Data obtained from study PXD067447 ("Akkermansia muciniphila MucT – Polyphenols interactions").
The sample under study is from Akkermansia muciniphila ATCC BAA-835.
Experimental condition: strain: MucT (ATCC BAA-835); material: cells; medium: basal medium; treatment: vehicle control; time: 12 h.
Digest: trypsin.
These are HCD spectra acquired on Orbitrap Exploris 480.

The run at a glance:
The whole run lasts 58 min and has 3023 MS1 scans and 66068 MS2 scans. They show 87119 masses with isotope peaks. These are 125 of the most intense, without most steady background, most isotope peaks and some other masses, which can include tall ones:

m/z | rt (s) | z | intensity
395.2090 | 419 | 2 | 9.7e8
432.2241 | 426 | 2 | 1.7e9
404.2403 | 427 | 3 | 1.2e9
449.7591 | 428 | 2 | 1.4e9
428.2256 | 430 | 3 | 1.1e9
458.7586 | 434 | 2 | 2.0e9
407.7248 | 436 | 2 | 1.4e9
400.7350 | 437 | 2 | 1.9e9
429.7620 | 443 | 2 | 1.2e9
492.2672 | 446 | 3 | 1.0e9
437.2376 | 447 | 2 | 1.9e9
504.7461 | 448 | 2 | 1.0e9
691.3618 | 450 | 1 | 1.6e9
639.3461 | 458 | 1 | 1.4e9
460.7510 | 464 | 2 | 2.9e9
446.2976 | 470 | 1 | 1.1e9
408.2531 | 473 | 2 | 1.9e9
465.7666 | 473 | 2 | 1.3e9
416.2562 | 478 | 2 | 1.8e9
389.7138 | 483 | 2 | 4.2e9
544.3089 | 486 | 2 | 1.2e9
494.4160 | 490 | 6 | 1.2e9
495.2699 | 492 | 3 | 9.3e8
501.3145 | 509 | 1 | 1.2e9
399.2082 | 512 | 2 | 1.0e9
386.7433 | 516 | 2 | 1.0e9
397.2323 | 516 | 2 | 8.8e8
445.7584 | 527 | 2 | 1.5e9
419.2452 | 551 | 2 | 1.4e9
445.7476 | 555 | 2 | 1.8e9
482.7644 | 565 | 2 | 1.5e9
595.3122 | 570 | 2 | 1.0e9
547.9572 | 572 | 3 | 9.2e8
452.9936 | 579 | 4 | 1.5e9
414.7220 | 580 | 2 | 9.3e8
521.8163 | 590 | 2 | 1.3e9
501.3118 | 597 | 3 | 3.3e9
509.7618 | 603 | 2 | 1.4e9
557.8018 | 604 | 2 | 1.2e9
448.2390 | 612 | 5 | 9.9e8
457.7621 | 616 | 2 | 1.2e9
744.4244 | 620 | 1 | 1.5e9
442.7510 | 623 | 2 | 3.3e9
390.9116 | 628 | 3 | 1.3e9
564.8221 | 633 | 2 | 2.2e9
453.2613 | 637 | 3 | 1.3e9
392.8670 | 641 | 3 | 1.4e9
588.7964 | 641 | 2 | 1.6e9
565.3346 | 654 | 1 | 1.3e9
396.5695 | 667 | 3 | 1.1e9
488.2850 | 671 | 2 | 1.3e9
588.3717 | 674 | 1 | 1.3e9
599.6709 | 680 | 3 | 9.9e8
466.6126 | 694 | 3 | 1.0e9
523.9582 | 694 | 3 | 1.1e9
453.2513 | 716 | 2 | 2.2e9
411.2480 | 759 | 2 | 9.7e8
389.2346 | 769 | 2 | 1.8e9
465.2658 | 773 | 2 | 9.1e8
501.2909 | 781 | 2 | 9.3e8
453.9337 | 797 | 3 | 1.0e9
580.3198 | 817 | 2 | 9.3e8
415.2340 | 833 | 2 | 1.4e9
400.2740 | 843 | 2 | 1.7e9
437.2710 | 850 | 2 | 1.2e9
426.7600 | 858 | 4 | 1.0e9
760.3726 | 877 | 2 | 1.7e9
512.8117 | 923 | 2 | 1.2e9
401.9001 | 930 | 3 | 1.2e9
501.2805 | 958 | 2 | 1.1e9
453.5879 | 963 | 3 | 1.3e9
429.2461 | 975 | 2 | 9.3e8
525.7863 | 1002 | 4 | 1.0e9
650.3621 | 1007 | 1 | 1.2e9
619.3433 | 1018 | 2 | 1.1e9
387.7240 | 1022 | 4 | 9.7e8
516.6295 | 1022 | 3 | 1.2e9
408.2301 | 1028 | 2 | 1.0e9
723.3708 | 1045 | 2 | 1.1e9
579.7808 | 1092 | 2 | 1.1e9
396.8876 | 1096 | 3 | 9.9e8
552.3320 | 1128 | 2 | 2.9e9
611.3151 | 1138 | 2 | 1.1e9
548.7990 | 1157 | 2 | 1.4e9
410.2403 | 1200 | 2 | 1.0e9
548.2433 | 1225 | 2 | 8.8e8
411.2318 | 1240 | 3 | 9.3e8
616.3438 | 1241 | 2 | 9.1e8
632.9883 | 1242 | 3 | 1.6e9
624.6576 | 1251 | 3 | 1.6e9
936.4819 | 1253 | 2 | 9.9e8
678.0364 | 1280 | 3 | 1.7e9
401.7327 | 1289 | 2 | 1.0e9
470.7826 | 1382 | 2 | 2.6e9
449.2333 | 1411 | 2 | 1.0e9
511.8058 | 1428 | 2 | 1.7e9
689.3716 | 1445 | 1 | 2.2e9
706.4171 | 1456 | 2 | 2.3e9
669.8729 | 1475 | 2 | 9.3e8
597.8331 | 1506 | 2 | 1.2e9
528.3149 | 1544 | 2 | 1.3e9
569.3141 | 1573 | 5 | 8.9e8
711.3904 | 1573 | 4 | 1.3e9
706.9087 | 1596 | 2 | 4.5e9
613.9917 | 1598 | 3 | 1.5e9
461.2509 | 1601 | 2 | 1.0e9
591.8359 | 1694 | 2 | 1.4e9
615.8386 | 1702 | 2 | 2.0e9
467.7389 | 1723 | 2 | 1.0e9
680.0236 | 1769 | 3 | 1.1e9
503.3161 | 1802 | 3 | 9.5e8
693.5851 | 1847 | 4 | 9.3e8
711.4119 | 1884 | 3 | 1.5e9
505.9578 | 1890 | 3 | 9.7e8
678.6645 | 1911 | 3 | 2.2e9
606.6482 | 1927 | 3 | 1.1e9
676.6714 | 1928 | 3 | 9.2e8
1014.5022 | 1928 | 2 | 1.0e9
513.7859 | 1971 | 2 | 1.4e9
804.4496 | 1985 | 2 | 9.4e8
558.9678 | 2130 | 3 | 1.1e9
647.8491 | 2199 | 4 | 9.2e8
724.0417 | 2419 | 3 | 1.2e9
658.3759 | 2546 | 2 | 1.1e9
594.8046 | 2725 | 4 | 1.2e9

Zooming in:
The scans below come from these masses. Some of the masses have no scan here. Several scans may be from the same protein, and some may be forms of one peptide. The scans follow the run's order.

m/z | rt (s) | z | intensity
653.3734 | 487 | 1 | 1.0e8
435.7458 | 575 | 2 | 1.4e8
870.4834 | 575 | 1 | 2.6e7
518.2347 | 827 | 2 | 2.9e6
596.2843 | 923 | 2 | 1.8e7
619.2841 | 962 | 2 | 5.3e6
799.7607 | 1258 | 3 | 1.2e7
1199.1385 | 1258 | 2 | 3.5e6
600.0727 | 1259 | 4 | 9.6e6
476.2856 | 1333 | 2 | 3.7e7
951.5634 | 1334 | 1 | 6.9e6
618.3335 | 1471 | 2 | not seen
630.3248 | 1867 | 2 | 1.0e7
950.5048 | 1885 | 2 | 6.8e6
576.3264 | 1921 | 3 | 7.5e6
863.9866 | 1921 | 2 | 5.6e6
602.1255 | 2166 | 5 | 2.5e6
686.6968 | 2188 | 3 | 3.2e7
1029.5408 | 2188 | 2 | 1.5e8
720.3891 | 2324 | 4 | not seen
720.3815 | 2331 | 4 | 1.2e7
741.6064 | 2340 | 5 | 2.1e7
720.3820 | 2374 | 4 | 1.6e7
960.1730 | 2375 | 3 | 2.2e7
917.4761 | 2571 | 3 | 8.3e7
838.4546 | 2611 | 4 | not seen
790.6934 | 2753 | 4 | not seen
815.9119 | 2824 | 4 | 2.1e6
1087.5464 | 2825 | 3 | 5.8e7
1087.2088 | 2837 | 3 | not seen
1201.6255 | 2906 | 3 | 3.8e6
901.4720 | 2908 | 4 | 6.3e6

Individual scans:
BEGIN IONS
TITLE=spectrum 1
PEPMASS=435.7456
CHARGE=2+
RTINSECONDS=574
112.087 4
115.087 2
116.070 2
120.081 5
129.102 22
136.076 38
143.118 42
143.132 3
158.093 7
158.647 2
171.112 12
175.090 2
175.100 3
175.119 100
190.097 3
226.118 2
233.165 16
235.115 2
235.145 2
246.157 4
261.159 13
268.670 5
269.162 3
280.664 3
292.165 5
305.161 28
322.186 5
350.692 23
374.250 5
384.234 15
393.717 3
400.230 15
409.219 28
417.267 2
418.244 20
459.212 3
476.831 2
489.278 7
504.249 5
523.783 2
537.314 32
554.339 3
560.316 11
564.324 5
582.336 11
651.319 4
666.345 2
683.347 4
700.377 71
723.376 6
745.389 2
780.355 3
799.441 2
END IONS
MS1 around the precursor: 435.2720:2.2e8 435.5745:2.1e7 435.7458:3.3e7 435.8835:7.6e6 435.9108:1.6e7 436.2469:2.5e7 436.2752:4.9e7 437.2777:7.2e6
Suggested sequence: AVYKYAR - confident
Fragment ions: 175.119 [y1] | 700.377 [y5] | 143.118 [a2] | 136.076 [immonium Y] | 537.314 [y4] | 409.219 [y3] | 350.692 [y5++] | 400.230 [y6++] | 171.112 [b2] | 158.093 [y1-NH3] | 292.165 [internal YK] | 246.157 [y2] | 112.087 [immonium R-NH3] | 683.347 [y5-NH3] | 269.162 [y4++] | 799.441 [y6]

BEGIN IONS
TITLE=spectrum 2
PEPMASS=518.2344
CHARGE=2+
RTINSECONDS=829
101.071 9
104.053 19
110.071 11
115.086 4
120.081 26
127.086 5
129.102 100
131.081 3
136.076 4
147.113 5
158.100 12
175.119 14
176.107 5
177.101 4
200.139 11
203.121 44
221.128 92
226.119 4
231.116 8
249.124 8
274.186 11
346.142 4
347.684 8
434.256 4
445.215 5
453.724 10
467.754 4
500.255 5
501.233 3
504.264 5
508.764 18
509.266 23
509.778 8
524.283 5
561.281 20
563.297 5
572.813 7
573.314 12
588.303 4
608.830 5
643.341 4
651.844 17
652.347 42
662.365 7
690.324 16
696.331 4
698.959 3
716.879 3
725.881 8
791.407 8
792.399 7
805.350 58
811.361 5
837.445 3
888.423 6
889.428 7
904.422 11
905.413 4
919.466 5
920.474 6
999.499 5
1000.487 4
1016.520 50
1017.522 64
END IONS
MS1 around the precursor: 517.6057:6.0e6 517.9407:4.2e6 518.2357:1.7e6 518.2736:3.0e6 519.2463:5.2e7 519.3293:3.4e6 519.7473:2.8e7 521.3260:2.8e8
Suggested sequence: MVDEGPTMR - confident
Fragment ions: 805.350 [y7] | 203.121 [a2] | 561.281 [y5] | 104.053 [immonium M] | 690.324 [y6] | 175.119 [y1] | 904.422 [y8] | 231.116 [b2] | 504.264 [y4] | 346.142 [b3]

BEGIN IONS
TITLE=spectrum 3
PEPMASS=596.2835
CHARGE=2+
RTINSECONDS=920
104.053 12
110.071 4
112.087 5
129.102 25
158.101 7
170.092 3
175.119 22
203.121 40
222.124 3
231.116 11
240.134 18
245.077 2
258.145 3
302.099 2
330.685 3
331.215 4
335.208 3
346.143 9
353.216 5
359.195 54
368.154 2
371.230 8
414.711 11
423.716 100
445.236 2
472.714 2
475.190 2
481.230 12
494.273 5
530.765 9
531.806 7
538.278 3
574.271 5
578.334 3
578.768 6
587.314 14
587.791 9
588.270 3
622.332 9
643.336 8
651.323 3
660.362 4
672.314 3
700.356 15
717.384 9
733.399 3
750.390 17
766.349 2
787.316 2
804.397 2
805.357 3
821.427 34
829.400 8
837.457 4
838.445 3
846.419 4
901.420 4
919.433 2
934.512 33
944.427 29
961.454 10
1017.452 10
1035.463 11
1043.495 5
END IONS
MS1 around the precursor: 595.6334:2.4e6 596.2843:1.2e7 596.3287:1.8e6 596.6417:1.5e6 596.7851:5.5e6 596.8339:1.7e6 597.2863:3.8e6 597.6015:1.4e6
Relative to scan 2, this peptide measures about 156.10 Da heavier. The peaks in common include scan 2's b2, b3 and y1. Shifted by that mass: scan 2's y4 to 660.362 (y5 here), y5 to 717.384 (y6 here), y6 to 846.419 (y7 here), y7 to 961.454 (y8 here).
Suggested sequence: MVDEGPTMRR - confident
Fragment ions: 423.716 [y7++] | 359.195 [y6++] | 203.121 [a2] | 944.427 [y8-NH3] | 175.119 [y1] | 700.356 [y6-NH3] | 481.230 [y8++] | 104.053 [immonium M] | 231.116 [b2] | 414.711 [y7-H2O++] | 961.454 [y8] | 1017.452 [b9] | 530.765 [y9++] | 346.143 [b3] | 717.384 [y6] | 829.400 [y7-NH3] | 643.336 [y5-NH3] | 112.087 [immonium R-NH3] | 1043.495 [y9-NH3] | 660.362 [y5] | 846.419 [y7] | 330.685 [y5++] | 245.077 [internal DE] | 475.190 [b4] | 302.099 [internal DEG] | 472.714 [y8-NH3++] | 445.236 [y3-NH3]

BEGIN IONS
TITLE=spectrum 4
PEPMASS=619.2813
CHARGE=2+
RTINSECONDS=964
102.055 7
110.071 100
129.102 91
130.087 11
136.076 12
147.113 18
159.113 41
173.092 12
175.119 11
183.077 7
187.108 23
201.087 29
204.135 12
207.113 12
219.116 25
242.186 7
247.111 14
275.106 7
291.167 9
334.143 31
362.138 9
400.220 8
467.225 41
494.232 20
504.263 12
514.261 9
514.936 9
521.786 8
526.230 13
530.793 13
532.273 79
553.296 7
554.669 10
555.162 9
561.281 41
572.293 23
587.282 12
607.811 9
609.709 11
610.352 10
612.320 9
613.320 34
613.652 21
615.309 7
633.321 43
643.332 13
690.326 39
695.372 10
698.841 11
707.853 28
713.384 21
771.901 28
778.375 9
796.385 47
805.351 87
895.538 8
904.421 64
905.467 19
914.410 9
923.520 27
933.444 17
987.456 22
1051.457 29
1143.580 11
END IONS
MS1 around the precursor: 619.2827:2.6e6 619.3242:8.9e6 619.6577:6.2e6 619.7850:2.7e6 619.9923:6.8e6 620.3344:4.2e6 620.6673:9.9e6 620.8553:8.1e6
Compared with scan 2, the neutral mass is about 202.09 Da heavier. Shared peaks include scan 2's y1, y4, y5, y6, y7 and y8.
Suggested sequence: SVM[Oxidation]VDEGPTMR - confident
Fragment ions: 805.351 [y7] | 904.421 [y8] | 561.281 [y5] | 159.113 [a2] | 690.326 [y6] | 334.143 [b3] | 1051.457 [y9] | 187.108 [b2] | 987.456 [y9-CH4SO] | 494.232 [y9-CH4SO++] | 526.230 [y9++] | 504.263 [y4] | 587.282 [p-CH4SO++] | 175.119 [y1] | 362.138 [internal M[Oxidation]VD] | 102.055 [immonium E]
Probable co-eluting peptide: EAIKEAAPLHYTPGSSGK, 3+, precursor 619.32. Ions: 147.113 [y1] | 201.087 [b2] | 204.135 [y2] | 291.167 [y3] | 532.273 [y6] | 633.321 [y7] | 713.384 [b7] | 796.385 [y8] | 923.520 [b9] | 933.444 [y9] | 1143.580 [y11]

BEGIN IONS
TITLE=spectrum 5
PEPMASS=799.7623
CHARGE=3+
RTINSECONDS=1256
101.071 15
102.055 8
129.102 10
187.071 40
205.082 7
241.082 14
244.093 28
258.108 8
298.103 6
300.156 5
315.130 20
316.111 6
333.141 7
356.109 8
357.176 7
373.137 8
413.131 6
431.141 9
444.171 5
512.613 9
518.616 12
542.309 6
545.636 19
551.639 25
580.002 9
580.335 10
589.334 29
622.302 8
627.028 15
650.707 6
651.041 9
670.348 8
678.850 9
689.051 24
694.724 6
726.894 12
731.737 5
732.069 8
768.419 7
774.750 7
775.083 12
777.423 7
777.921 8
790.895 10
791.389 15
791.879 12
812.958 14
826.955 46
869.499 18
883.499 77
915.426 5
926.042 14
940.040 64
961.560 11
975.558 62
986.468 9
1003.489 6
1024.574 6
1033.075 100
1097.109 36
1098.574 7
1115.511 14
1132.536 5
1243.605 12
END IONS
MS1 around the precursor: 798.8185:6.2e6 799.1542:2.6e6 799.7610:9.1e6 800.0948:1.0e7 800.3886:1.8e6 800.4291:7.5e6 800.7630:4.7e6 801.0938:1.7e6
Suggested sequence: GSANMIRKRTSHITVILADQEG - probable
Fragment ions: 1033.075 [b19++] | 883.499 [b16++] | 940.040 [b17++] | 975.558 [b18++] | 826.955 [b15++] | 187.071 [y2-H2O] | 1097.109 [b20++] | 244.093 [internal DQ] | 315.130 [y3-H2O] | 101.071 [immonium Q] | 726.894 [b13++] | 431.141 [y4-NH3] | 102.055 [immonium E] | 670.348 [b12++] | 258.108 [internal QE] | 777.921 [b14++ isotope] | 373.137 [internal DQE] | 205.082 [y2] | 333.141 [y3] | 777.423 [b14++] | 768.419 [b14-H2O++] | 357.176 [b7-NH3++] | 1098.574 [b10-NH3] | 316.111 [y3-NH3] | 444.171 [internal ADQE] | 300.156 [internal LAD]

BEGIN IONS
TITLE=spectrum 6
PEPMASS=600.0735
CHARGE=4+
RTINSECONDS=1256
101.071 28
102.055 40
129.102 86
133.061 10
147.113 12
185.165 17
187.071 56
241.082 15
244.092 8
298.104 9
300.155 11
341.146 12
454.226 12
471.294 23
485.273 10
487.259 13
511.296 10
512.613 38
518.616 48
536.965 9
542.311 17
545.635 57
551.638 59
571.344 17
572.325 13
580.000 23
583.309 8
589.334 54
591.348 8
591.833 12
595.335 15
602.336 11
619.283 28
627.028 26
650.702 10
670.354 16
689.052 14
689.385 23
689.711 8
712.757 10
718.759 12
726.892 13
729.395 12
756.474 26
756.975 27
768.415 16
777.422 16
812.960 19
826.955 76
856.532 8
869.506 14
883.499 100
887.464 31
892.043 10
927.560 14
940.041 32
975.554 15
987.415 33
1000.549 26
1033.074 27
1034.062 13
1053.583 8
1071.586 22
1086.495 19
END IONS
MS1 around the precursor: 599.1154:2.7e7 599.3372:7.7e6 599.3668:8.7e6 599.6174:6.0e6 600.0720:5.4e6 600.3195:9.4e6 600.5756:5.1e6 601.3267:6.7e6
Same neutral mass as scan 5, at another charge and at about the same time. Shared peaks include scan 5's b12++, b13++, b14++, b15++, b16++, b17++, b18++ and b19++.
Suggested sequence: GSANMIRKRTSHITVILADQEG - probable
Fragment ions: 883.499 [b16++] | 826.955 [b15++] | 551.638 [b15+++] | 187.071 [y2-H2O] | 589.334 [b16+++] | 518.616 [b14+++] | 102.055 [immonium E] | 940.041 [b17++] | 101.071 [immonium Q] | 1033.074 [b19++] | 627.028 [b17+++] | 689.385 [b19+++ isotope] | 777.422 [b14++] | 768.415 [b14-H2O++] | 670.354 [b12++] | 975.554 [b18++] | 689.052 [b19+++] | 726.892 [b13++] | 300.155 [internal LAD] | 650.702 [b18+++]

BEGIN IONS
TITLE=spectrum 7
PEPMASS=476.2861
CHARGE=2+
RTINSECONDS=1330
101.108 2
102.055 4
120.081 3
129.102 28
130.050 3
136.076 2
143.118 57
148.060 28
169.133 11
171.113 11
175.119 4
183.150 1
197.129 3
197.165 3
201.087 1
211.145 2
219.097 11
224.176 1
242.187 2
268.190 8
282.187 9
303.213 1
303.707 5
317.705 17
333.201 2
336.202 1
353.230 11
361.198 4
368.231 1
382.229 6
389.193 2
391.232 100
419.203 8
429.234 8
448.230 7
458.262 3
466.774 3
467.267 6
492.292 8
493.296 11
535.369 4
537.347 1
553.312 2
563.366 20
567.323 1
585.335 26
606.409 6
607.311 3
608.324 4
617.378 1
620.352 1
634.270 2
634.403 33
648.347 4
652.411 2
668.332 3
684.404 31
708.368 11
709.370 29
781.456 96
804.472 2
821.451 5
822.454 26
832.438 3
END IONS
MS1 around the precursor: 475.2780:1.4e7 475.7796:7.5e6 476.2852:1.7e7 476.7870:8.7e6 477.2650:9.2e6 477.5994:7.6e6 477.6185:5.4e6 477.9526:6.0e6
Suggested sequence: GIPVRPLAE - confident
Fragment ions: 391.232 [y7++] | 781.456 [y7] | 143.118 [a2] | 634.403 [internal PVRPLA] | 684.404 [y6] | 148.060 [y1] | 585.335 [y5] | 563.366 [internal PVRPL] | 219.097 [y2] | 353.230 [internal PVR] | 171.113 [b2] | 169.133 [internal PV-CO] | 429.234 [y4] | 382.229 [y7-H2O++] | 102.055 [immonium E] | 130.050 [y1-H2O] | 197.129 [internal PV] | 211.145 [internal IP] | 183.150 [internal IP-CO] | 567.323 [y5-H2O] | 201.087 [y2-H2O]
Probable co-eluting peptide: KLTDFGIR, 2+, precursor 475.28. Ions: 175.119 [y1] | 242.187 [b2] | 458.262 [b4] | 492.292 [y4] | 708.368 [y6] | 821.451 [y7]

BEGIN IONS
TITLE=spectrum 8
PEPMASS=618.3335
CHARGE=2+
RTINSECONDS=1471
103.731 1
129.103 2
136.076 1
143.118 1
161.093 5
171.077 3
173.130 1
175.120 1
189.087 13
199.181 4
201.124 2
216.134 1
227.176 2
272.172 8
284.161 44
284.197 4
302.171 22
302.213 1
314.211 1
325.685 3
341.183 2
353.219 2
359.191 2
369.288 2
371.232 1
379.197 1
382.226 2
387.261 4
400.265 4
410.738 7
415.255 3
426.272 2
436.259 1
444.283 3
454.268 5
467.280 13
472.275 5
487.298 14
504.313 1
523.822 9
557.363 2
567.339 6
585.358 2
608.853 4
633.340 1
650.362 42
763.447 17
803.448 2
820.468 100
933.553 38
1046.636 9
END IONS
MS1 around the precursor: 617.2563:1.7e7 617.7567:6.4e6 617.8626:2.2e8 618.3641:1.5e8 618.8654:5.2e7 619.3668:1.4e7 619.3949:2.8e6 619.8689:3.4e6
Suggested sequence: unidentified
Part of the spectrum fits: TSLLGIYSKPR, 2+, precursor 617.86. Ions: 175.120 [y1] | 189.087 [b2] | 272.172 [y2] | 302.171 [b3] | 400.265 [y3] | 415.255 [b4] | 472.275 [b5] | 487.298 [y4] | 585.358 [b6] | 650.362 [y5] | 763.447 [y6] | 820.468 [y7] | 933.553 [y8] | 1046.636 [y9]

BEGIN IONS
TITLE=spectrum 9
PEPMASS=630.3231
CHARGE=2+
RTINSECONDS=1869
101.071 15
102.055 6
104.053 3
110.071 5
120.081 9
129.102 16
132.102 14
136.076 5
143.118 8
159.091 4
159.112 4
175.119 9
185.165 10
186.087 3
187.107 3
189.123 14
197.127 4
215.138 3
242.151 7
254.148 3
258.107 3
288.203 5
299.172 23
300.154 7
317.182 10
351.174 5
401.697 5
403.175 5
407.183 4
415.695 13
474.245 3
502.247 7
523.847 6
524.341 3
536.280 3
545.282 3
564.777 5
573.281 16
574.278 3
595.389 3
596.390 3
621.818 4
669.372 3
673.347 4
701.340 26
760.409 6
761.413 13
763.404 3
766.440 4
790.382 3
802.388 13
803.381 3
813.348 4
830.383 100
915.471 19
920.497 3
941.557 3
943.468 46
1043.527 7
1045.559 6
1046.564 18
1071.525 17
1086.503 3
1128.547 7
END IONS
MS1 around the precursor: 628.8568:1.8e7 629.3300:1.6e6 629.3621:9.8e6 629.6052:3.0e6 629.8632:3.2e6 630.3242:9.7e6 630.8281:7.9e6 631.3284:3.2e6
Suggested sequence: MRDVAQEIQGL - confident
Fragment ions: 830.383 [b7] | 943.468 [b8] | 701.340 [b6] | 299.172 [y3-H2O] | 915.471 [a8] | 1071.525 [b9] | 573.281 [b5] | 101.071 [immonium Q] | 132.102 [y1] | 189.123 [y2] | 802.388 [a7] | 415.695 [b7++] | 317.182 [y3] | 1043.527 [a9] | 502.247 [b4] | 1128.547 [b10] | 300.154 [y3-NH3] | 242.151 [internal IQ] | 102.055 [immonium E] | 564.777 [b10++] | 351.174 [b6++] | 403.175 [b3] | 407.183 [b7-NH3++] | 673.347 [a6] | 186.087 [internal QG] | 258.107 [internal QE] | 104.053 [immonium M]

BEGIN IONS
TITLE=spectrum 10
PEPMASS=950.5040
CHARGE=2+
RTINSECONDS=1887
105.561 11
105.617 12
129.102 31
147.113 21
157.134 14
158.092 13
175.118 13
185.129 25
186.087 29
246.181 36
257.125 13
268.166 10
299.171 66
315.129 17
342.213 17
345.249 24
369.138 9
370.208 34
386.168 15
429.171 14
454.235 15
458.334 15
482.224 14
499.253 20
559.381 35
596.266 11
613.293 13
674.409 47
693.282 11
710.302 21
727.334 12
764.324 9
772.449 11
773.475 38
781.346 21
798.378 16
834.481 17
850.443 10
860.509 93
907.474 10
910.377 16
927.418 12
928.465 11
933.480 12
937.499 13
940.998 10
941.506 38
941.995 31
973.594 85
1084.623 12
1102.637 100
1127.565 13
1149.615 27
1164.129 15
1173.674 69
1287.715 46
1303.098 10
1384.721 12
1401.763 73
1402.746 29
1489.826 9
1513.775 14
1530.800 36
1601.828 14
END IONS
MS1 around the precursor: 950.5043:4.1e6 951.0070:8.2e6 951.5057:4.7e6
Suggested sequence: LANAENNAELSVDTLVVK - confident
Fragment ions: 1102.637 [y10] | 860.509 [y8] | 973.594 [y9] | 1401.763 [y13] | 1173.674 [y11] | 299.171 [b3] | 674.409 [y6] | 1287.715 [y12] | 941.506 [p-H2O++] | 773.475 [y7] | 246.181 [y2] | 1530.800 [y14] | 559.381 [y5] | 370.208 [b4] | 129.102 [y1-H2O] | 941.995 [p-NH3++] | 186.087 [internal AN] | 185.129 [b2] | 345.249 [y3] | 781.346 [b8-NH3] | 147.113 [y1] | 499.253 [b5] | 342.213 [a4] | 315.129 [internal NAE] | 798.378 [b8] | 458.334 [y4] | 386.168 [internal ANAE] | 482.224 [b5-NH3] | 429.171 [internal NAEN] | 1513.775 [y14-NH3] | 1601.828 [y15] | 157.134 [a2] | 158.092 [internal AN-CO] | 257.125 [internal ANA] | 613.293 [b6] | 1384.721 [y13-NH3] | 727.334 [b7] | 927.418 [b9] | 1084.623 [y10-H2O] | 596.266 [b6-NH3]

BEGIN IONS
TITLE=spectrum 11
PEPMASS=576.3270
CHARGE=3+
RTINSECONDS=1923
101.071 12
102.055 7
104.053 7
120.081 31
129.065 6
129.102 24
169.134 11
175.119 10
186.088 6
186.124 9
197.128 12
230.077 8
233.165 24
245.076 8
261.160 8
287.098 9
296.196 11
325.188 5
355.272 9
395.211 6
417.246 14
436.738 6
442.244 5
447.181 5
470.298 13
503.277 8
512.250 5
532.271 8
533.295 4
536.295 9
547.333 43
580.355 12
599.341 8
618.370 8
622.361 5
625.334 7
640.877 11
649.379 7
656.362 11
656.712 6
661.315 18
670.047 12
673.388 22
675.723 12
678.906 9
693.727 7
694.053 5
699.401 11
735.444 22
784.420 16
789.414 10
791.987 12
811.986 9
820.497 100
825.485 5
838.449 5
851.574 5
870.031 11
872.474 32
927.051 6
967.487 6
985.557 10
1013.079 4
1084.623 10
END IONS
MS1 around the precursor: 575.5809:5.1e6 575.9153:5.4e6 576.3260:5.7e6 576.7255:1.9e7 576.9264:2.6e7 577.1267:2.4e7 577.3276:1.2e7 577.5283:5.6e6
Suggested sequence: FLGEPVVLPEIKEEK - probable
Fragment ions: 872.474 [y7] | 120.081 [immonium F] | 233.165 [a2] | 129.102 [y1-H2O] | 640.877 [y11++] | 985.557 [y8] | 1084.623 [y9] | 261.160 [b2] | 102.055 [immonium E] | 625.334 [b6-H2O] | 436.738 [y7++] | 533.295 [y4]
Probable co-eluting peptide: RLEHLIENVLSYSR, 3+, precursor 576.98. Ions: 175.119 [y1] | 512.250 [y4] | 536.295 [b4] | 649.379 [b5] | 967.487 [y8]

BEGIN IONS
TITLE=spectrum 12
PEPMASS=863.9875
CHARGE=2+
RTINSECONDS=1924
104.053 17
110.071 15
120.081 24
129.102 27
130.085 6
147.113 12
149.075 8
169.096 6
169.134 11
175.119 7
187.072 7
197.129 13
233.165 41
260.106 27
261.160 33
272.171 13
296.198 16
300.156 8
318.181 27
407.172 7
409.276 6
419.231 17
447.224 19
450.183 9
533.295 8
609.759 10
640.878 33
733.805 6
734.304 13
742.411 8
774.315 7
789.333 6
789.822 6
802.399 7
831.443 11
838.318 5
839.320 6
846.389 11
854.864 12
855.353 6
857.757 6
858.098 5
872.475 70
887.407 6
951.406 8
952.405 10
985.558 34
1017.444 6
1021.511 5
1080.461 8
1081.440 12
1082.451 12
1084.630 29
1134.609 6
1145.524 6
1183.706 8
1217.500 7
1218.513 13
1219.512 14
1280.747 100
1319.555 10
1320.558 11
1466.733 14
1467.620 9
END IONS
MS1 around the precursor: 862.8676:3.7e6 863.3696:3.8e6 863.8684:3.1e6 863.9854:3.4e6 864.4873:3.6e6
The same neutral mass as scan 11, at another charge and at about the same time. The peaks in common include scan 11's b2, y4, y7, y8, y9 and y11++.
Suggested sequence: FLGEPVVLPEIKEEK - confident
Fragment ions: 1280.747 [y11] | 872.475 [y7] | 233.165 [a2] | 985.558 [y8] | 640.878 [y11++] | 261.160 [b2] | 1084.630 [y9] | 129.102 [y1-H2O] | 318.181 [b3] | 120.081 [immonium F] | 447.224 [b4] | 419.231 [a4] | 296.198 [internal PVV] | 197.129 [internal PV] | 147.113 [y1] | 169.134 [internal PV-CO] | 533.295 [y4] | 742.411 [b7] | 300.156 [internal LGE] | 1183.706 [y10] | 187.072 [internal GE] | 130.085 [y1-NH3]

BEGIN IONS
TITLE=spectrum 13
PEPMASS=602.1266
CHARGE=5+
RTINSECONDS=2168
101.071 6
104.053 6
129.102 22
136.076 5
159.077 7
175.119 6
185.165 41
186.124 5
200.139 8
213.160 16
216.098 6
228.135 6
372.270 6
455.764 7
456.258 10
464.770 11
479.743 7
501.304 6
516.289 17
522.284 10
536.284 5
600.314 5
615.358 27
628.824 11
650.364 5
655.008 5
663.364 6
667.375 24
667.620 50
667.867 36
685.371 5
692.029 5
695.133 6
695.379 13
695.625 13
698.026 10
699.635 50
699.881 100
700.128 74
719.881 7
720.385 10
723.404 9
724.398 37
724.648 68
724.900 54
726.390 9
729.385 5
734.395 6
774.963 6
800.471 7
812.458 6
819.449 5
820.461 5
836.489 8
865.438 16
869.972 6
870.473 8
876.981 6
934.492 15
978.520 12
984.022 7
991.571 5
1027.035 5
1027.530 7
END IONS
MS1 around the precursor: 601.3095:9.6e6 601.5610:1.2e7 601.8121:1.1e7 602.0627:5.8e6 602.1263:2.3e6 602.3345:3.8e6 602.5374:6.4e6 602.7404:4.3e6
Suggested sequence: KMRDVAQEIQGLSVSQATDILSYTPKK - probable
Fragment ions: 129.102 [y1-H2O] | 628.824 [b11++] | 720.385 [b13-H2O++ isotope] | 723.404 [y6] | 726.390 [y13++] | 836.489 [y7] | 479.743 [b8++] | 719.881 [b13-H2O++] | 104.053 [immonium M] | 101.071 [immonium Q] | 136.076 [immonium Y] | 536.284 [b9++] | 819.449 [y15++] | 600.314 [b10++] | 685.371 [b12++]
Probable co-eluting peptide: IVEPERTILFRVPWIDDQGKVQVNR, 5+, precursor 602.34. Ions: 175.119 [y1] | 213.160 [b2] | 516.289 [y4] | 615.358 [y5] | 724.398 [b6] | 800.471 [y7]

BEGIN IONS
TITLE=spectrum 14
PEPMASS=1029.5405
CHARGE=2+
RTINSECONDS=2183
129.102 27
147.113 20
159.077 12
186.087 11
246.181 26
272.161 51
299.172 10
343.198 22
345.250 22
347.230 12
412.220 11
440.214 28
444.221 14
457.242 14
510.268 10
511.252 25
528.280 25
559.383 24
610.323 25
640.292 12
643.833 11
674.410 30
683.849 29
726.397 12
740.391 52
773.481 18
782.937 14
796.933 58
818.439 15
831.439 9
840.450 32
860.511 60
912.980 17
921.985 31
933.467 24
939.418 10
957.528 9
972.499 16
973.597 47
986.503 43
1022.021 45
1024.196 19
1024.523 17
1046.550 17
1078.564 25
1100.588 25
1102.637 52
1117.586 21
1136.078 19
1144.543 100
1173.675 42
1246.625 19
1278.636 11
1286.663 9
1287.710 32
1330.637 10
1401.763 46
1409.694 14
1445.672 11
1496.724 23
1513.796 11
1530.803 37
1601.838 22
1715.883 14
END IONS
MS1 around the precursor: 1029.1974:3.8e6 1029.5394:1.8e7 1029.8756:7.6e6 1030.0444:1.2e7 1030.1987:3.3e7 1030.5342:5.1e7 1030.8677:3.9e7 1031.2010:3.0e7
Relative to scan 10, this peptide measures about 158.07 Da heavier. Recurring here: that scan's y8, y9, y10, y11, y12, y13, y14 and y15. Moved by the same mass: scan 10's b2 to 343.198 (b4 here), b3 to 457.242 (b5 here), b4 to 528.280 (b6 here).
Suggested sequence: SALANAENNAELSVDTLVVK - confident
Fragment ions: 860.511 [y8] | 1102.637 [y10] | 272.161 [b3] | 973.597 [y9] | 1401.763 [y13] | 1173.675 [y11] | 1530.803 [y14] | 1287.710 [y12] | 674.410 [y6] | 440.214 [b5-NH3] | 129.102 [y1-H2O] | 246.181 [y2] | 528.280 [b6] | 511.252 [b6-NH3] | 559.383 [y5] | 1601.838 [y15] | 345.250 [y3] | 343.198 [b4] | 147.113 [y1] | 773.481 [y7] | 1715.883 [y16] | 457.242 [b5] | 159.077 [b2] | 640.292 [b7-NH3] | 186.087 [internal AN] | 299.172 [internal LAN] | 939.418 [b10-NH3] | 510.268 [b6-H2O]
Probable co-eluting peptide: SMANGLRELKHELLSYEAIDNGNSVTVK, 3+, precursor 1030.20. Ions: 347.230 [y3] | 818.439 [y8] | 933.467 [y9] | 972.499 [b9] | 1046.550 [y10] | 1100.588 [b10] | 1117.586 [y11] | 1246.625 [y12] | 1409.694 [y13] | 1496.724 [y14]

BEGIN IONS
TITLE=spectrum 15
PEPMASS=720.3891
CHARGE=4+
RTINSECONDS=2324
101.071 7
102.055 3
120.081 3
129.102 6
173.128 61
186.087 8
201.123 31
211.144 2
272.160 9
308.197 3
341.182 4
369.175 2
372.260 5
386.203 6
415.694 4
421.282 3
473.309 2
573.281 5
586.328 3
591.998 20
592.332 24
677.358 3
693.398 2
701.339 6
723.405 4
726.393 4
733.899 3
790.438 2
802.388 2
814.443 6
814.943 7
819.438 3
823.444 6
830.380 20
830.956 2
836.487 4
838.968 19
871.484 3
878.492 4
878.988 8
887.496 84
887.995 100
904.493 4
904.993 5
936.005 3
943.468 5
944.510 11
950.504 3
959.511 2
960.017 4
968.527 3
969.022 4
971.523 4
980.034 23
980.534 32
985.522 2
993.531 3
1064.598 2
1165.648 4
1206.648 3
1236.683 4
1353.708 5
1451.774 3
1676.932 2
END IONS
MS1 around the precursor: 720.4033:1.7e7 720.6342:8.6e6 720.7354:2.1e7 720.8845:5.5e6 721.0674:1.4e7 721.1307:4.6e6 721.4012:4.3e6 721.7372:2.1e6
Relative to scan 13, this peptide measures about 128.07 Da lighter. Shared peaks include that scan's y6, y7, y13++ and y15++.
Suggested sequence: MRDVAQEIQGLSVSQATDILSYTPKK - probable
Fragment ions: 830.380 [b7] | 101.071 [immonium Q] | 701.339 [b6] | 129.102 [y1-H2O] | 573.281 [b5] | 904.993 [y17++ isotope] | 943.468 [b8] | 372.260 [y3] | 723.405 [y6] | 415.694 [b7++] | 904.493 [y17++] | 1165.648 [y10] | 836.487 [y7] | 960.017 [y18-NH3++] | 1236.683 [y11] | 726.393 [y13++] | 969.022 [y18++ isotope] | 1451.774 [y13] | 819.438 [y15++] | 968.527 [y18++] | 102.055 [immonium E] | 959.511 [y18-H2O++] | 473.309 [y4] | 802.388 [a7] | 1064.598 [y9]
Probable co-eluting peptide: TVANPPLIFNVNWFRKDK, 3+, precursor 720.40. Ions: 201.123 [b2] | 272.160 [b3] | 386.203 [b4] | 993.531 [y7] | 1353.708 [y10] | 1676.932 [y13]

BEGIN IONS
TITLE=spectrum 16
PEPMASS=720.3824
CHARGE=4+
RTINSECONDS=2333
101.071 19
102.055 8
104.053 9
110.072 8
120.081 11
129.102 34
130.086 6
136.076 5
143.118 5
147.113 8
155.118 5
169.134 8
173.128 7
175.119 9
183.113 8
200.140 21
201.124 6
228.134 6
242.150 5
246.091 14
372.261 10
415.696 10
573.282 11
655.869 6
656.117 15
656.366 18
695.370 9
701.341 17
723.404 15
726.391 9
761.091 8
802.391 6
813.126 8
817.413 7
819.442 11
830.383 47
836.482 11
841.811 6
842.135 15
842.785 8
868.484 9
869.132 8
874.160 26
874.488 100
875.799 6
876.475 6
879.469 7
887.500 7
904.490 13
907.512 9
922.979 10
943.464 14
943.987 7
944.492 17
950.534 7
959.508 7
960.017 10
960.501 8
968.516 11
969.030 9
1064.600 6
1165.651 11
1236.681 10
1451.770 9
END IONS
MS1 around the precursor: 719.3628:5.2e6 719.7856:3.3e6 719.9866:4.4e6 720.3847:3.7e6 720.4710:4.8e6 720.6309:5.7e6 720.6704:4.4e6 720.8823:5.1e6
Same precursor as scan 15 and at about the same time. Recurring here: that scan's y9, y10, y11, y13, y13++, y15++, y17++ and y18++.
Suggested sequence: MRDVAQEIQGLSVSQATDILSYTPKK - confident
Fragment ions: 830.383 [b7] | 129.102 [y1-H2O] | 101.071 [immonium Q] | 701.341 [b6] | 723.404 [y6] | 943.464 [b8] | 904.490 [y17++] | 1165.651 [y10] | 836.482 [y7] | 573.282 [b5] | 819.442 [y15++] | 968.516 [y18++] | 960.017 [y18-NH3++] | 1236.681 [y11] | 372.261 [y3] | 415.696 [b7++] | 104.053 [immonium M] | 1451.770 [y13] | 726.391 [y13++] | 147.113 [y1] | 102.055 [immonium E] | 1064.600 [y9] | 802.391 [a7] | 130.086 [y1-NH3] | 136.076 [immonium Y]

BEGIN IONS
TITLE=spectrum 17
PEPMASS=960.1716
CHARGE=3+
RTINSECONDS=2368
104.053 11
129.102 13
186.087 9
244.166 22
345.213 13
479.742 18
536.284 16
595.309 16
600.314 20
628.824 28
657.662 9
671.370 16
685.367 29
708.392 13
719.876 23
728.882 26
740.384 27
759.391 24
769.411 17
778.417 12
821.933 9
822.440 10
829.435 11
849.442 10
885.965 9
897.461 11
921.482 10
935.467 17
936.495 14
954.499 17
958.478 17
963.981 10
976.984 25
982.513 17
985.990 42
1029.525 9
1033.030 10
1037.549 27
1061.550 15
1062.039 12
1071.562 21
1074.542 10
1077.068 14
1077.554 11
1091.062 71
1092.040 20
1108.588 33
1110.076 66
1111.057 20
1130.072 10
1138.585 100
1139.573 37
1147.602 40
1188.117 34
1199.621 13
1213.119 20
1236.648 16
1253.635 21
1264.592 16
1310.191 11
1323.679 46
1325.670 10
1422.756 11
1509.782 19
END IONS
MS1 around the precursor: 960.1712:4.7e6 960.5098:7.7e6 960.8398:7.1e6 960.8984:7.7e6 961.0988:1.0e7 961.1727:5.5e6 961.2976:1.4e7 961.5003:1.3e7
Relative to scan 13, the neutral mass is about 128.10 Da lighter. Recurring here: that scan's b8++, b9++, b10++, b11++ and b12++. Moved by the same mass: that scan's y6 to 595.309 (y5 here), y7 to 708.392 (y6 here).
Suggested sequence: KMRDVAQEIQGLSVSQATDILSYTPK - confident
Fragment ions: 1323.679 [y12] | 1108.588 [y10] | 685.367 [b12++] | 628.824 [b11++] | 1037.549 [y9] | 728.882 [b13++] | 719.876 [b13-H2O++] | 244.166 [y2] | 1071.562 [b9] | 600.314 [b10++] | 1509.782 [y14] | 479.742 [b8++] | 769.411 [b14-H2O++] | 954.499 [p-NH3+++] | 958.478 [b8] | 1236.648 [y11] | 595.309 [y5] | 536.284 [b9++] | 936.495 [y8] | 708.392 [y6] | 1199.621 [b10] | 129.102 [y1-H2O] | 345.213 [y3] | 778.417 [b14++] | 1077.554 [b20-NH3++] | 104.053 [immonium M] | 829.435 [b7] | 1422.756 [y13] | 1310.191 [y24++] | 822.440 [b15++ isotope] | 921.482 [b17++] | 885.965 [b16++] | 821.933 [b15++] | 186.087 [internal QG] | 1029.525 [b19++]

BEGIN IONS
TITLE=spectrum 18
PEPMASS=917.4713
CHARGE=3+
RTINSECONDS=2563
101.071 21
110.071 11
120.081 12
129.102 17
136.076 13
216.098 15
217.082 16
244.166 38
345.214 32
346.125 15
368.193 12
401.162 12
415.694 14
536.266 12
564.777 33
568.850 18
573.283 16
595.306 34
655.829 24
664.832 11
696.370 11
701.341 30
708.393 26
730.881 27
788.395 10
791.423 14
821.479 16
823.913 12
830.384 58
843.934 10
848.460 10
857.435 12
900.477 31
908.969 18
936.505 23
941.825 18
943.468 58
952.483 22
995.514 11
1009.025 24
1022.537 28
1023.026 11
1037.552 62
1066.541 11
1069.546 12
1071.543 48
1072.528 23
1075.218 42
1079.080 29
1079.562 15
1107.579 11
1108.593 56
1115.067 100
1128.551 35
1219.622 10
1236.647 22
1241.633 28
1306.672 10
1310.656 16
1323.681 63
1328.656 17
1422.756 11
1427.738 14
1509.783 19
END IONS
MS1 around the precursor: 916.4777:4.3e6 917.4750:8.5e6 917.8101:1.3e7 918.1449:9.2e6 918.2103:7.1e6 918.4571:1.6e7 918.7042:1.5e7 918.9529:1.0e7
Relative to scan 17, the neutral mass is about 128.10 Da lighter. Shared peaks include scan 17's y6, y8, y9, y10, y11, y12, y13 and y14. Moved by the same mass, divided by the ion's charge: scan 17's b7 to 701.341 (b6 here), b8 to 830.384 (b7 here), b8++ to 415.694 (b7++ here), b9 to 943.468 (b8 here), b10++ to 536.266 (b9++ here).
Suggested sequence: MRDVAQEIQGLSVSQATDILSYTPK - confident
Fragment ions: 1323.681 [y12] | 1037.552 [y9] | 830.384 [b7] | 943.468 [b8] | 1108.593 [y10] | 244.166 [y2] | 1128.551 [b10] | 595.306 [y5] | 564.777 [b10++] | 345.214 [y3] | 701.341 [b6] | 1241.633 [b11] | 708.393 [y6] | 655.829 [b12-H2O++] | 936.505 [y8] | 1236.647 [y11] | 101.071 [immonium Q] | 1509.783 [y14] | 129.102 [y1-H2O] | 1328.656 [b12] | 217.082 [internal TD] | 573.283 [b5] | 821.479 [y7] | 1310.656 [b12-H2O] | 216.098 [internal SQ] | 415.694 [b7++] | 1427.738 [b13] | 136.076 [immonium Y] | 1069.546 [b20-H2O++] | 857.435 [b16++] | 536.266 [b9++] | 1422.756 [y13] | 664.832 [b12++] | 1219.622 [y11-NH3]

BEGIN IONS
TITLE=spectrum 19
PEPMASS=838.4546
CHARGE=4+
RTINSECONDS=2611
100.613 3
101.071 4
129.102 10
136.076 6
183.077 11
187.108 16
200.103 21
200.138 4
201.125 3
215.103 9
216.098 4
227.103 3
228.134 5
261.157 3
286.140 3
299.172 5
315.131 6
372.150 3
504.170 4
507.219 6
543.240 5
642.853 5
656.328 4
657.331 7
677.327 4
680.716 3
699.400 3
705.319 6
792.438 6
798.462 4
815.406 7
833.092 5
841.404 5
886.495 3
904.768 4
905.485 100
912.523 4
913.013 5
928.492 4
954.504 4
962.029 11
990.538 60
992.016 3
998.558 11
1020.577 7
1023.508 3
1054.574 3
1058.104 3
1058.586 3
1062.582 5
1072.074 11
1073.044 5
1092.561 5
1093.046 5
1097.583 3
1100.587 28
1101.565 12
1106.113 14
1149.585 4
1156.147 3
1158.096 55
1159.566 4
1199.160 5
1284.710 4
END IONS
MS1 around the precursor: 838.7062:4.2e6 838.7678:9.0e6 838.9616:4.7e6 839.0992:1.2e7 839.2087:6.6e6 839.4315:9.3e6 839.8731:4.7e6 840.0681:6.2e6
Suggested sequence: DVAQEIQGLSVSQATDILSYTPKKGAYLLNK - probable
Fragment ions: 187.108 [a2] | 1106.113 [y20++] | 998.558 [y18++] | 129.102 [y1-H2O] | 215.103 [b2] | 136.076 [immonium Y] | 1199.160 [y22++] | 543.240 [b5] | 841.404 [b8] | 1062.582 [y19++] | 101.071 [immonium Q] | 954.504 [b9] | 798.462 [y14++] | 656.328 [b6] | 912.523 [y16++] | 1023.508 [b10-H2O] | 286.140 [b3] | 1097.583 [y20-NH3++] | 261.157 [y2]
Probable co-eluting peptide: AQDGYGLPEWIRISIGTPAENAR, 3+, precursor 838.77. Ions: 200.103 [b2] | 315.131 [b3] | 372.150 [b4] | 657.331 [y6] | 705.319 [b7] | 815.406 [y8] | 928.492 [y9] | 1284.710 [y12]

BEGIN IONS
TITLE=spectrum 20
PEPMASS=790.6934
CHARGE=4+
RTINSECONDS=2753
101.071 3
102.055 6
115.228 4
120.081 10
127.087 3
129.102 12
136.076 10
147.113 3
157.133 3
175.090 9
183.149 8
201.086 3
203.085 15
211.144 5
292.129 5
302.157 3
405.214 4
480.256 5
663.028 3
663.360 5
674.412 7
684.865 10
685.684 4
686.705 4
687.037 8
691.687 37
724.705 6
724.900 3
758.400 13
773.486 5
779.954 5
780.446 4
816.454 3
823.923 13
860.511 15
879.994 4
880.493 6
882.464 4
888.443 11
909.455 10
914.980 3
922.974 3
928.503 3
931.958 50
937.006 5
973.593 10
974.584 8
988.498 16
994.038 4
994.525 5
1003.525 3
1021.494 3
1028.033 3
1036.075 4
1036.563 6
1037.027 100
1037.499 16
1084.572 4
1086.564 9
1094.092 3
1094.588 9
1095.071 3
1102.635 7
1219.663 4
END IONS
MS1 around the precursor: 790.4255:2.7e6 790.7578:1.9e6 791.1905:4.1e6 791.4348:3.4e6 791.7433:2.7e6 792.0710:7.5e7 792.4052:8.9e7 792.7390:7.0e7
Compared with scan 14, this peptide measures about 1101.68 Da heavier. Recurring here: scan 14's y1, y6, y7, y8, y9 and y10.
Suggested sequence: GAYLLNKTLKSALANAENNAELSVDTLVVK - probable
Fragment ions: 860.511 [y8] | 129.102 [y1-H2O] | 973.593 [y9] | 136.076 [immonium Y] | 974.584 [b9] | 687.037 [b20+++ isotope] | 1102.635 [y10] | 674.412 [y6] | 880.493 [b17++ isotope] | 102.055 [immonium E] | 773.486 [y7] | 663.360 [b19+++ isotope] | 937.006 [b18++] | 779.954 [b15++] | 292.129 [b3] | 686.705 [b20+++] | 1084.572 [y21-H2O++] | 879.994 [b17++] | 405.214 [b4] | 994.038 [b19++] | 147.113 [y1] | 663.028 [b19+++] | 101.071 [a2] | 1094.092 [b21++] | 928.503 [b18-NH3++]

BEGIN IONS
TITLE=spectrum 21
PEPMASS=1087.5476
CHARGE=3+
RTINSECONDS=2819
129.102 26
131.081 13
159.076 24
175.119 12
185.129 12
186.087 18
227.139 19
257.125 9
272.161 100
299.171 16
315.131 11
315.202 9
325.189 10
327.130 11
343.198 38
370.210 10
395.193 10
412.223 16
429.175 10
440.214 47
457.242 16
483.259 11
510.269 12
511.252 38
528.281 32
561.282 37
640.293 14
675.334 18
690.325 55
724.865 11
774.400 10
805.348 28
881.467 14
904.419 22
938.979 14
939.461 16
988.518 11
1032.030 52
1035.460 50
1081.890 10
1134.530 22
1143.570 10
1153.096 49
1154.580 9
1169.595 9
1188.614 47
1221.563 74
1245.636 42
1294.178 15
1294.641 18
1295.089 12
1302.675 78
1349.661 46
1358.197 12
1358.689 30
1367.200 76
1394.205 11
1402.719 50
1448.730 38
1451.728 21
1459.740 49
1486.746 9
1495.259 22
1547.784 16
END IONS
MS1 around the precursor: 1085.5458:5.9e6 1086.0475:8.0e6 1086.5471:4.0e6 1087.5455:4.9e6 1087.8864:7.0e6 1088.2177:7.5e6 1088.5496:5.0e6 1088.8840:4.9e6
Relative to scan 14, the neutral mass is about 1202.55 Da heavier. Recurring here: scan 14's b2, b3, b4, b5 and b6. Shifted by that mass: that scan's y1 to 1349.661 (y12 here), y2 to 1448.730 (y13 here), y3 to 1547.784 (y14 here).
Suggested sequence: SALANAENNAELSVDTLVVKSVMVDEGPTMR - confident
Fragment ions: 272.161 [b3] | 1221.563 [y11] | 690.325 [y6] | 1032.030 [y19++] | 1035.460 [y9] | 1153.096 [y21++] | 1188.614 [y22++] | 440.214 [b5-NH3] | 1349.661 [y12] | 1245.636 [y23++] | 343.198 [b4] | 511.252 [b6-NH3] | 1448.730 [y13] | 561.282 [y5] | 528.281 [b6] | 805.348 [y7] | 159.076 [b2] | 1134.530 [y10] | 904.419 [y8] | 186.087 [internal AN] | 675.334 [y12++] | 457.242 [b5] | 299.171 [internal LAN] | 1547.784 [y14] | 640.293 [b7-NH3] | 938.979 [y17++] | 881.467 [y16++] | 131.081 [a2] | 175.119 [y1] | 185.129 [internal AL] | 510.269 [b6-H2O] | 724.865 [y13++] | 315.131 [internal NAE] | 988.518 [y18++] | 429.175 [internal NAEN] | 774.400 [y14++] | 370.210 [internal ALAN] | 325.189 [b4-H2O] | 315.202 [a4] | 257.125 [internal ANA]

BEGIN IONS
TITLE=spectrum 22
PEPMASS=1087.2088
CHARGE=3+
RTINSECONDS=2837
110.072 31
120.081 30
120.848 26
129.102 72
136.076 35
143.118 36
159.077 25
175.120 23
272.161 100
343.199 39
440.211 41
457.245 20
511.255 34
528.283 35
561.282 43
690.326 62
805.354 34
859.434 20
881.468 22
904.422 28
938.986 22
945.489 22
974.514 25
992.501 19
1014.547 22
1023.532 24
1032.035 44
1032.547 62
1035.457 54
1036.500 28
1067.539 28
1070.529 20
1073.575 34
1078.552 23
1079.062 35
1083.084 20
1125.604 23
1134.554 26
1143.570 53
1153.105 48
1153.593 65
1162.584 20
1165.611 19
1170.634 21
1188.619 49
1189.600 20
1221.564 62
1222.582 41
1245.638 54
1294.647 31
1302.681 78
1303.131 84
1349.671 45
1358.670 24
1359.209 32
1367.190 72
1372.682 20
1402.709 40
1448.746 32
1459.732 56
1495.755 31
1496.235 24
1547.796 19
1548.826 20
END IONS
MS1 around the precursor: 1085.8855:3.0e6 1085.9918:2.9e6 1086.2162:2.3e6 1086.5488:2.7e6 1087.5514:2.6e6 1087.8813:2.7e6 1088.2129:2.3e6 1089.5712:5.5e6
Suggested sequence: no reliable match

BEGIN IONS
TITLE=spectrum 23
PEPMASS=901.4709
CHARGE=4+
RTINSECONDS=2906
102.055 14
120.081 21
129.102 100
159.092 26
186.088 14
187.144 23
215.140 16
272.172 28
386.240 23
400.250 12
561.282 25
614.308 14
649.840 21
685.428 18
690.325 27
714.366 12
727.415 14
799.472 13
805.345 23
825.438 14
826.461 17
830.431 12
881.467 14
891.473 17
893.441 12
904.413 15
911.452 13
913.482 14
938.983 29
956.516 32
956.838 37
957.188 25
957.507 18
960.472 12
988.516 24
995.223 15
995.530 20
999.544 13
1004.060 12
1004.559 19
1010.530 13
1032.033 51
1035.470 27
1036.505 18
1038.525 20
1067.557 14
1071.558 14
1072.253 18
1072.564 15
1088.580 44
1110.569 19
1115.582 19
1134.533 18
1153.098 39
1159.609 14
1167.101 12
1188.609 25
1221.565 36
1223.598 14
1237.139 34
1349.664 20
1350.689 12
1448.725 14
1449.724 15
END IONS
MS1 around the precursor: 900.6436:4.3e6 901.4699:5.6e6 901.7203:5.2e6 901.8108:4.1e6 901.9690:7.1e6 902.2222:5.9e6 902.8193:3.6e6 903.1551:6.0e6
Against scan 21, the neutral mass is about 342.23 Da heavier. Recurring here: that scan's y12, y13, y16++, y17++, y18++, y19++, y21++ and y22++. Moved by the same mass: scan 21's b4 to 685.428 (b7 here), b5 to 799.472 (b8 here).
Suggested sequence: TLKSALANAENNAELSVDTLVVKSVMVDEGPTMR - confident
Fragment ions: 1032.033 [y19++] | 1088.580 [y20++] | 1153.098 [y21++] | 1221.565 [y11] | 1237.139 [y23-NH3++] | 938.983 [y17++] | 690.325 [y6] | 1035.470 [y9] | 1188.609 [y22++] | 561.282 [y5] | 988.516 [y18++] | 805.345 [y7] | 187.144 [a2] | 649.840 [b13++] | 1349.664 [y12] | 1134.533 [y10] | 685.428 [b7] | 215.140 [b2] | 904.413 [y8] | 1449.724 [y13 isotope] | 1448.725 [y13] | 102.055 [immonium E] | 186.088 [internal AN] | 881.467 [y16++] | 799.472 [b8] | 999.544 [b10] | 714.366 [b14++]

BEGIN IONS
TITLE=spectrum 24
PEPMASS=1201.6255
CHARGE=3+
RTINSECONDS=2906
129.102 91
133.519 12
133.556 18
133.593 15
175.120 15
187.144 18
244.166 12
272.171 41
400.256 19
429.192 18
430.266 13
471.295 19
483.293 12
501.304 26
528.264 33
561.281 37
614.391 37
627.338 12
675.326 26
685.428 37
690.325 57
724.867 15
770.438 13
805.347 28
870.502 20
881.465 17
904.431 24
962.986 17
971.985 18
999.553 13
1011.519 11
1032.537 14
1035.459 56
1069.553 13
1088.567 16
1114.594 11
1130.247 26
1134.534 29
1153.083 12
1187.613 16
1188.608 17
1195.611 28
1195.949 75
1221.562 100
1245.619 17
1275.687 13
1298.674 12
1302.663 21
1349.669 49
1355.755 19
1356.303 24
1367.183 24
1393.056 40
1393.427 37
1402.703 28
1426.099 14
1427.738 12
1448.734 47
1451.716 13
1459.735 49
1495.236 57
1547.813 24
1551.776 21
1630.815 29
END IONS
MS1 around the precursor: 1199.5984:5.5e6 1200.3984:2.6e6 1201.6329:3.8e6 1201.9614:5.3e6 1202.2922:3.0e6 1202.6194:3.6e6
The same neutral mass as scan 23, at another charge and at about the same time. Recurring here: scan 23's y10, y11, y12, y13, y16++, y20++, y21++ and y22++.
Suggested sequence: TLKSALANAENNAELSVDTLVVKSVMVDEGPTMR - confident
Fragment ions: 1221.562 [y11] | 1195.949 [p-NH3+++] | 690.325 [y6] | 1495.236 [y28++] | 1035.459 [y9] | 1349.669 [y12] | 1459.735 [y27++] | 1448.734 [y13] | 561.281 [y5] | 685.428 [b7] | 614.391 [b6] | 1630.815 [y31++] | 1134.534 [y10] | 1195.611 [p-H2O+++] | 1402.703 [y26++] | 805.347 [y7] | 1130.247 [y32+++] | 501.304 [b5] | 675.326 [y12++] | 1547.813 [y14] | 904.431 [y8] | 1367.183 [y25++] | 1551.776 [y29++] | 1302.663 [y24++] | 870.502 [b9] | 400.256 [internal LKSA] | 971.985 [b19++] | 187.144 [a2] | 1245.619 [y23++] | 1188.608 [y22++] | 881.465 [y16++] | 962.986 [b19-H2O++] | 1088.567 [y20++] | 724.867 [y13++] | 175.120 [y1] | 1069.553 [b21-NH3++] | 430.266 [b4] | 999.553 [b10] | 1275.687 [b25-H2O++] | 1153.083 [y21++] | 483.293 [b5-H2O] | 1298.674 [b13] | 1427.738 [b14]

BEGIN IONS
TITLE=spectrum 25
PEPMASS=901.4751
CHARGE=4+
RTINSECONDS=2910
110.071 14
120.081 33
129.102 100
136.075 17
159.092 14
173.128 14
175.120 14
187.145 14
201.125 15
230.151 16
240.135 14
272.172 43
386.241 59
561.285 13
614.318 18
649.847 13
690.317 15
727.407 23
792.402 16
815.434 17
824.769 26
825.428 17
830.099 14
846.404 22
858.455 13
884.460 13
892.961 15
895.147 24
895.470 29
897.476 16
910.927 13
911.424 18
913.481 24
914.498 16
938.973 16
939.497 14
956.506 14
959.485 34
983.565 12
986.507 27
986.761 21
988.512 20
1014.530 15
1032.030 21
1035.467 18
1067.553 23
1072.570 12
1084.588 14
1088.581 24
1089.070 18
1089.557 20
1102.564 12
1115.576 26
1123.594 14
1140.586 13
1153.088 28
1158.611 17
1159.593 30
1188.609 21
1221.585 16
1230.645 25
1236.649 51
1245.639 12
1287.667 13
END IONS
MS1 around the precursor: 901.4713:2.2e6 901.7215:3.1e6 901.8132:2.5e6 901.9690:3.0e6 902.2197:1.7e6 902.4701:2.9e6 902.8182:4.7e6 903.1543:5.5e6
The same neutral mass as scan 24, at another charge and at about the same time. Recurring here: that scan's y1, y5, y6, y9, y20++, y21++, y22++ and y23++.
Suggested sequence: TLKSALANAENNAELSVDTLVVKSVMVDEGPTMR - probable
Fragment ions: 1236.649 [y23-H2O++] | 1153.088 [y21++] | 1088.581 [y20++] | 1032.030 [y19++] | 1188.609 [y22++] | 988.512 [y18++] | 614.318 [b12++] | 1035.467 [y9] | 938.973 [y17++] | 690.317 [y6] | 175.120 [y1] | 187.145 [a2] | 561.285 [y5] | 649.847 [b13++] | 1245.639 [y23++]

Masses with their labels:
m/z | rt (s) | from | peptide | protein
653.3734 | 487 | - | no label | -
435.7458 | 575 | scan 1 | AVYKYAR | rplV
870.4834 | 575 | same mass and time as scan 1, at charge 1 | AVYKYAR | rplV
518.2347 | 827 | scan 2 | MVDEGPTMR | rplV
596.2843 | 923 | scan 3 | MVDEGPTMRR | rplV
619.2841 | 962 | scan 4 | SVM[Oxidation]VDEGPTMR | rplV
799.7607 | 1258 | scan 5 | GSANMIRKRTSHITVILADQEG | rplV
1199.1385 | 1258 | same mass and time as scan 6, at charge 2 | GSANMIRKRTSHITVILADQEG | rplV
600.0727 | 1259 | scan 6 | GSANMIRKRTSHITVILADQEG | rplV
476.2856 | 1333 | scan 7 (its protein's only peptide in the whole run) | GIPVRPLAE | hisF (rests on one peptide)
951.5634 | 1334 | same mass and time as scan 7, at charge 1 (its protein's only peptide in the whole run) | GIPVRPLAE | hisF (rests on one peptide)
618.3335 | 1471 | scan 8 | no label | -
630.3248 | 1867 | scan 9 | MRDVAQEIQGL | rplV
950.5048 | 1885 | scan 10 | LANAENNAELSVDTLVVK | rplV
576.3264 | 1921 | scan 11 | FLGEPVVLPEIKEEK | DUF218 domain-containing protein (A0AAX0WL08)
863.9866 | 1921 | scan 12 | FLGEPVVLPEIKEEK | DUF218 domain-containing protein (A0AAX0WL08)
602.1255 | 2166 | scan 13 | KMRDVAQEIQGLSVSQATDILSYTPKK | rplV
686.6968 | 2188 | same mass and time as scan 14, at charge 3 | SALANAENNAELSVDTLVVK | rplV
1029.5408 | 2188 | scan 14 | SALANAENNAELSVDTLVVK | rplV
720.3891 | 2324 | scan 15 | MRDVAQEIQGLSVSQATDILSYTPKK | rplV
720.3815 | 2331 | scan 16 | MRDVAQEIQGLSVSQATDILSYTPKK | rplV
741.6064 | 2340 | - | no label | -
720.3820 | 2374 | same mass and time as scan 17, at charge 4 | KMRDVAQEIQGLSVSQATDILSYTPK | rplV
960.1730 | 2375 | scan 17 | KMRDVAQEIQGLSVSQATDILSYTPK | rplV
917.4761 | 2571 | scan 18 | MRDVAQEIQGLSVSQATDILSYTPK | rplV
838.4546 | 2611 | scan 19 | DVAQEIQGLSVSQATDILSYTPKKGAYLLNK | rplV
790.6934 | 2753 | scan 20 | GAYLLNKTLKSALANAENNAELSVDTLVVK | rplV
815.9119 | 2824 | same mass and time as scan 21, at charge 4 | SALANAENNAELSVDTLVVKSVMVDEGPTMR | rplV
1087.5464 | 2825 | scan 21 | SALANAENNAELSVDTLVVKSVMVDEGPTMR | rplV
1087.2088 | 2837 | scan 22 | no label | -
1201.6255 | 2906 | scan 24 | TLKSALANAENNAELSVDTLVVKSVMVDEGPTMR | rplV
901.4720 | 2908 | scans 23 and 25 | TLKSALANAENNAELSVDTLVVKSVMVDEGPTMR | rplV

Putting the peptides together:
- Scans 1, 2, 3, 4, 5, 6, 9, 10, 13, 14, 15, 16, 17, 18, 19, 20, 21, 23, 24 and 25: 16 peptides of Large ribosomal subunit protein uL22 (rplV, B2UMT4). These scans cover residues 5-11, 16-84 and 91-112 of its 112 residues.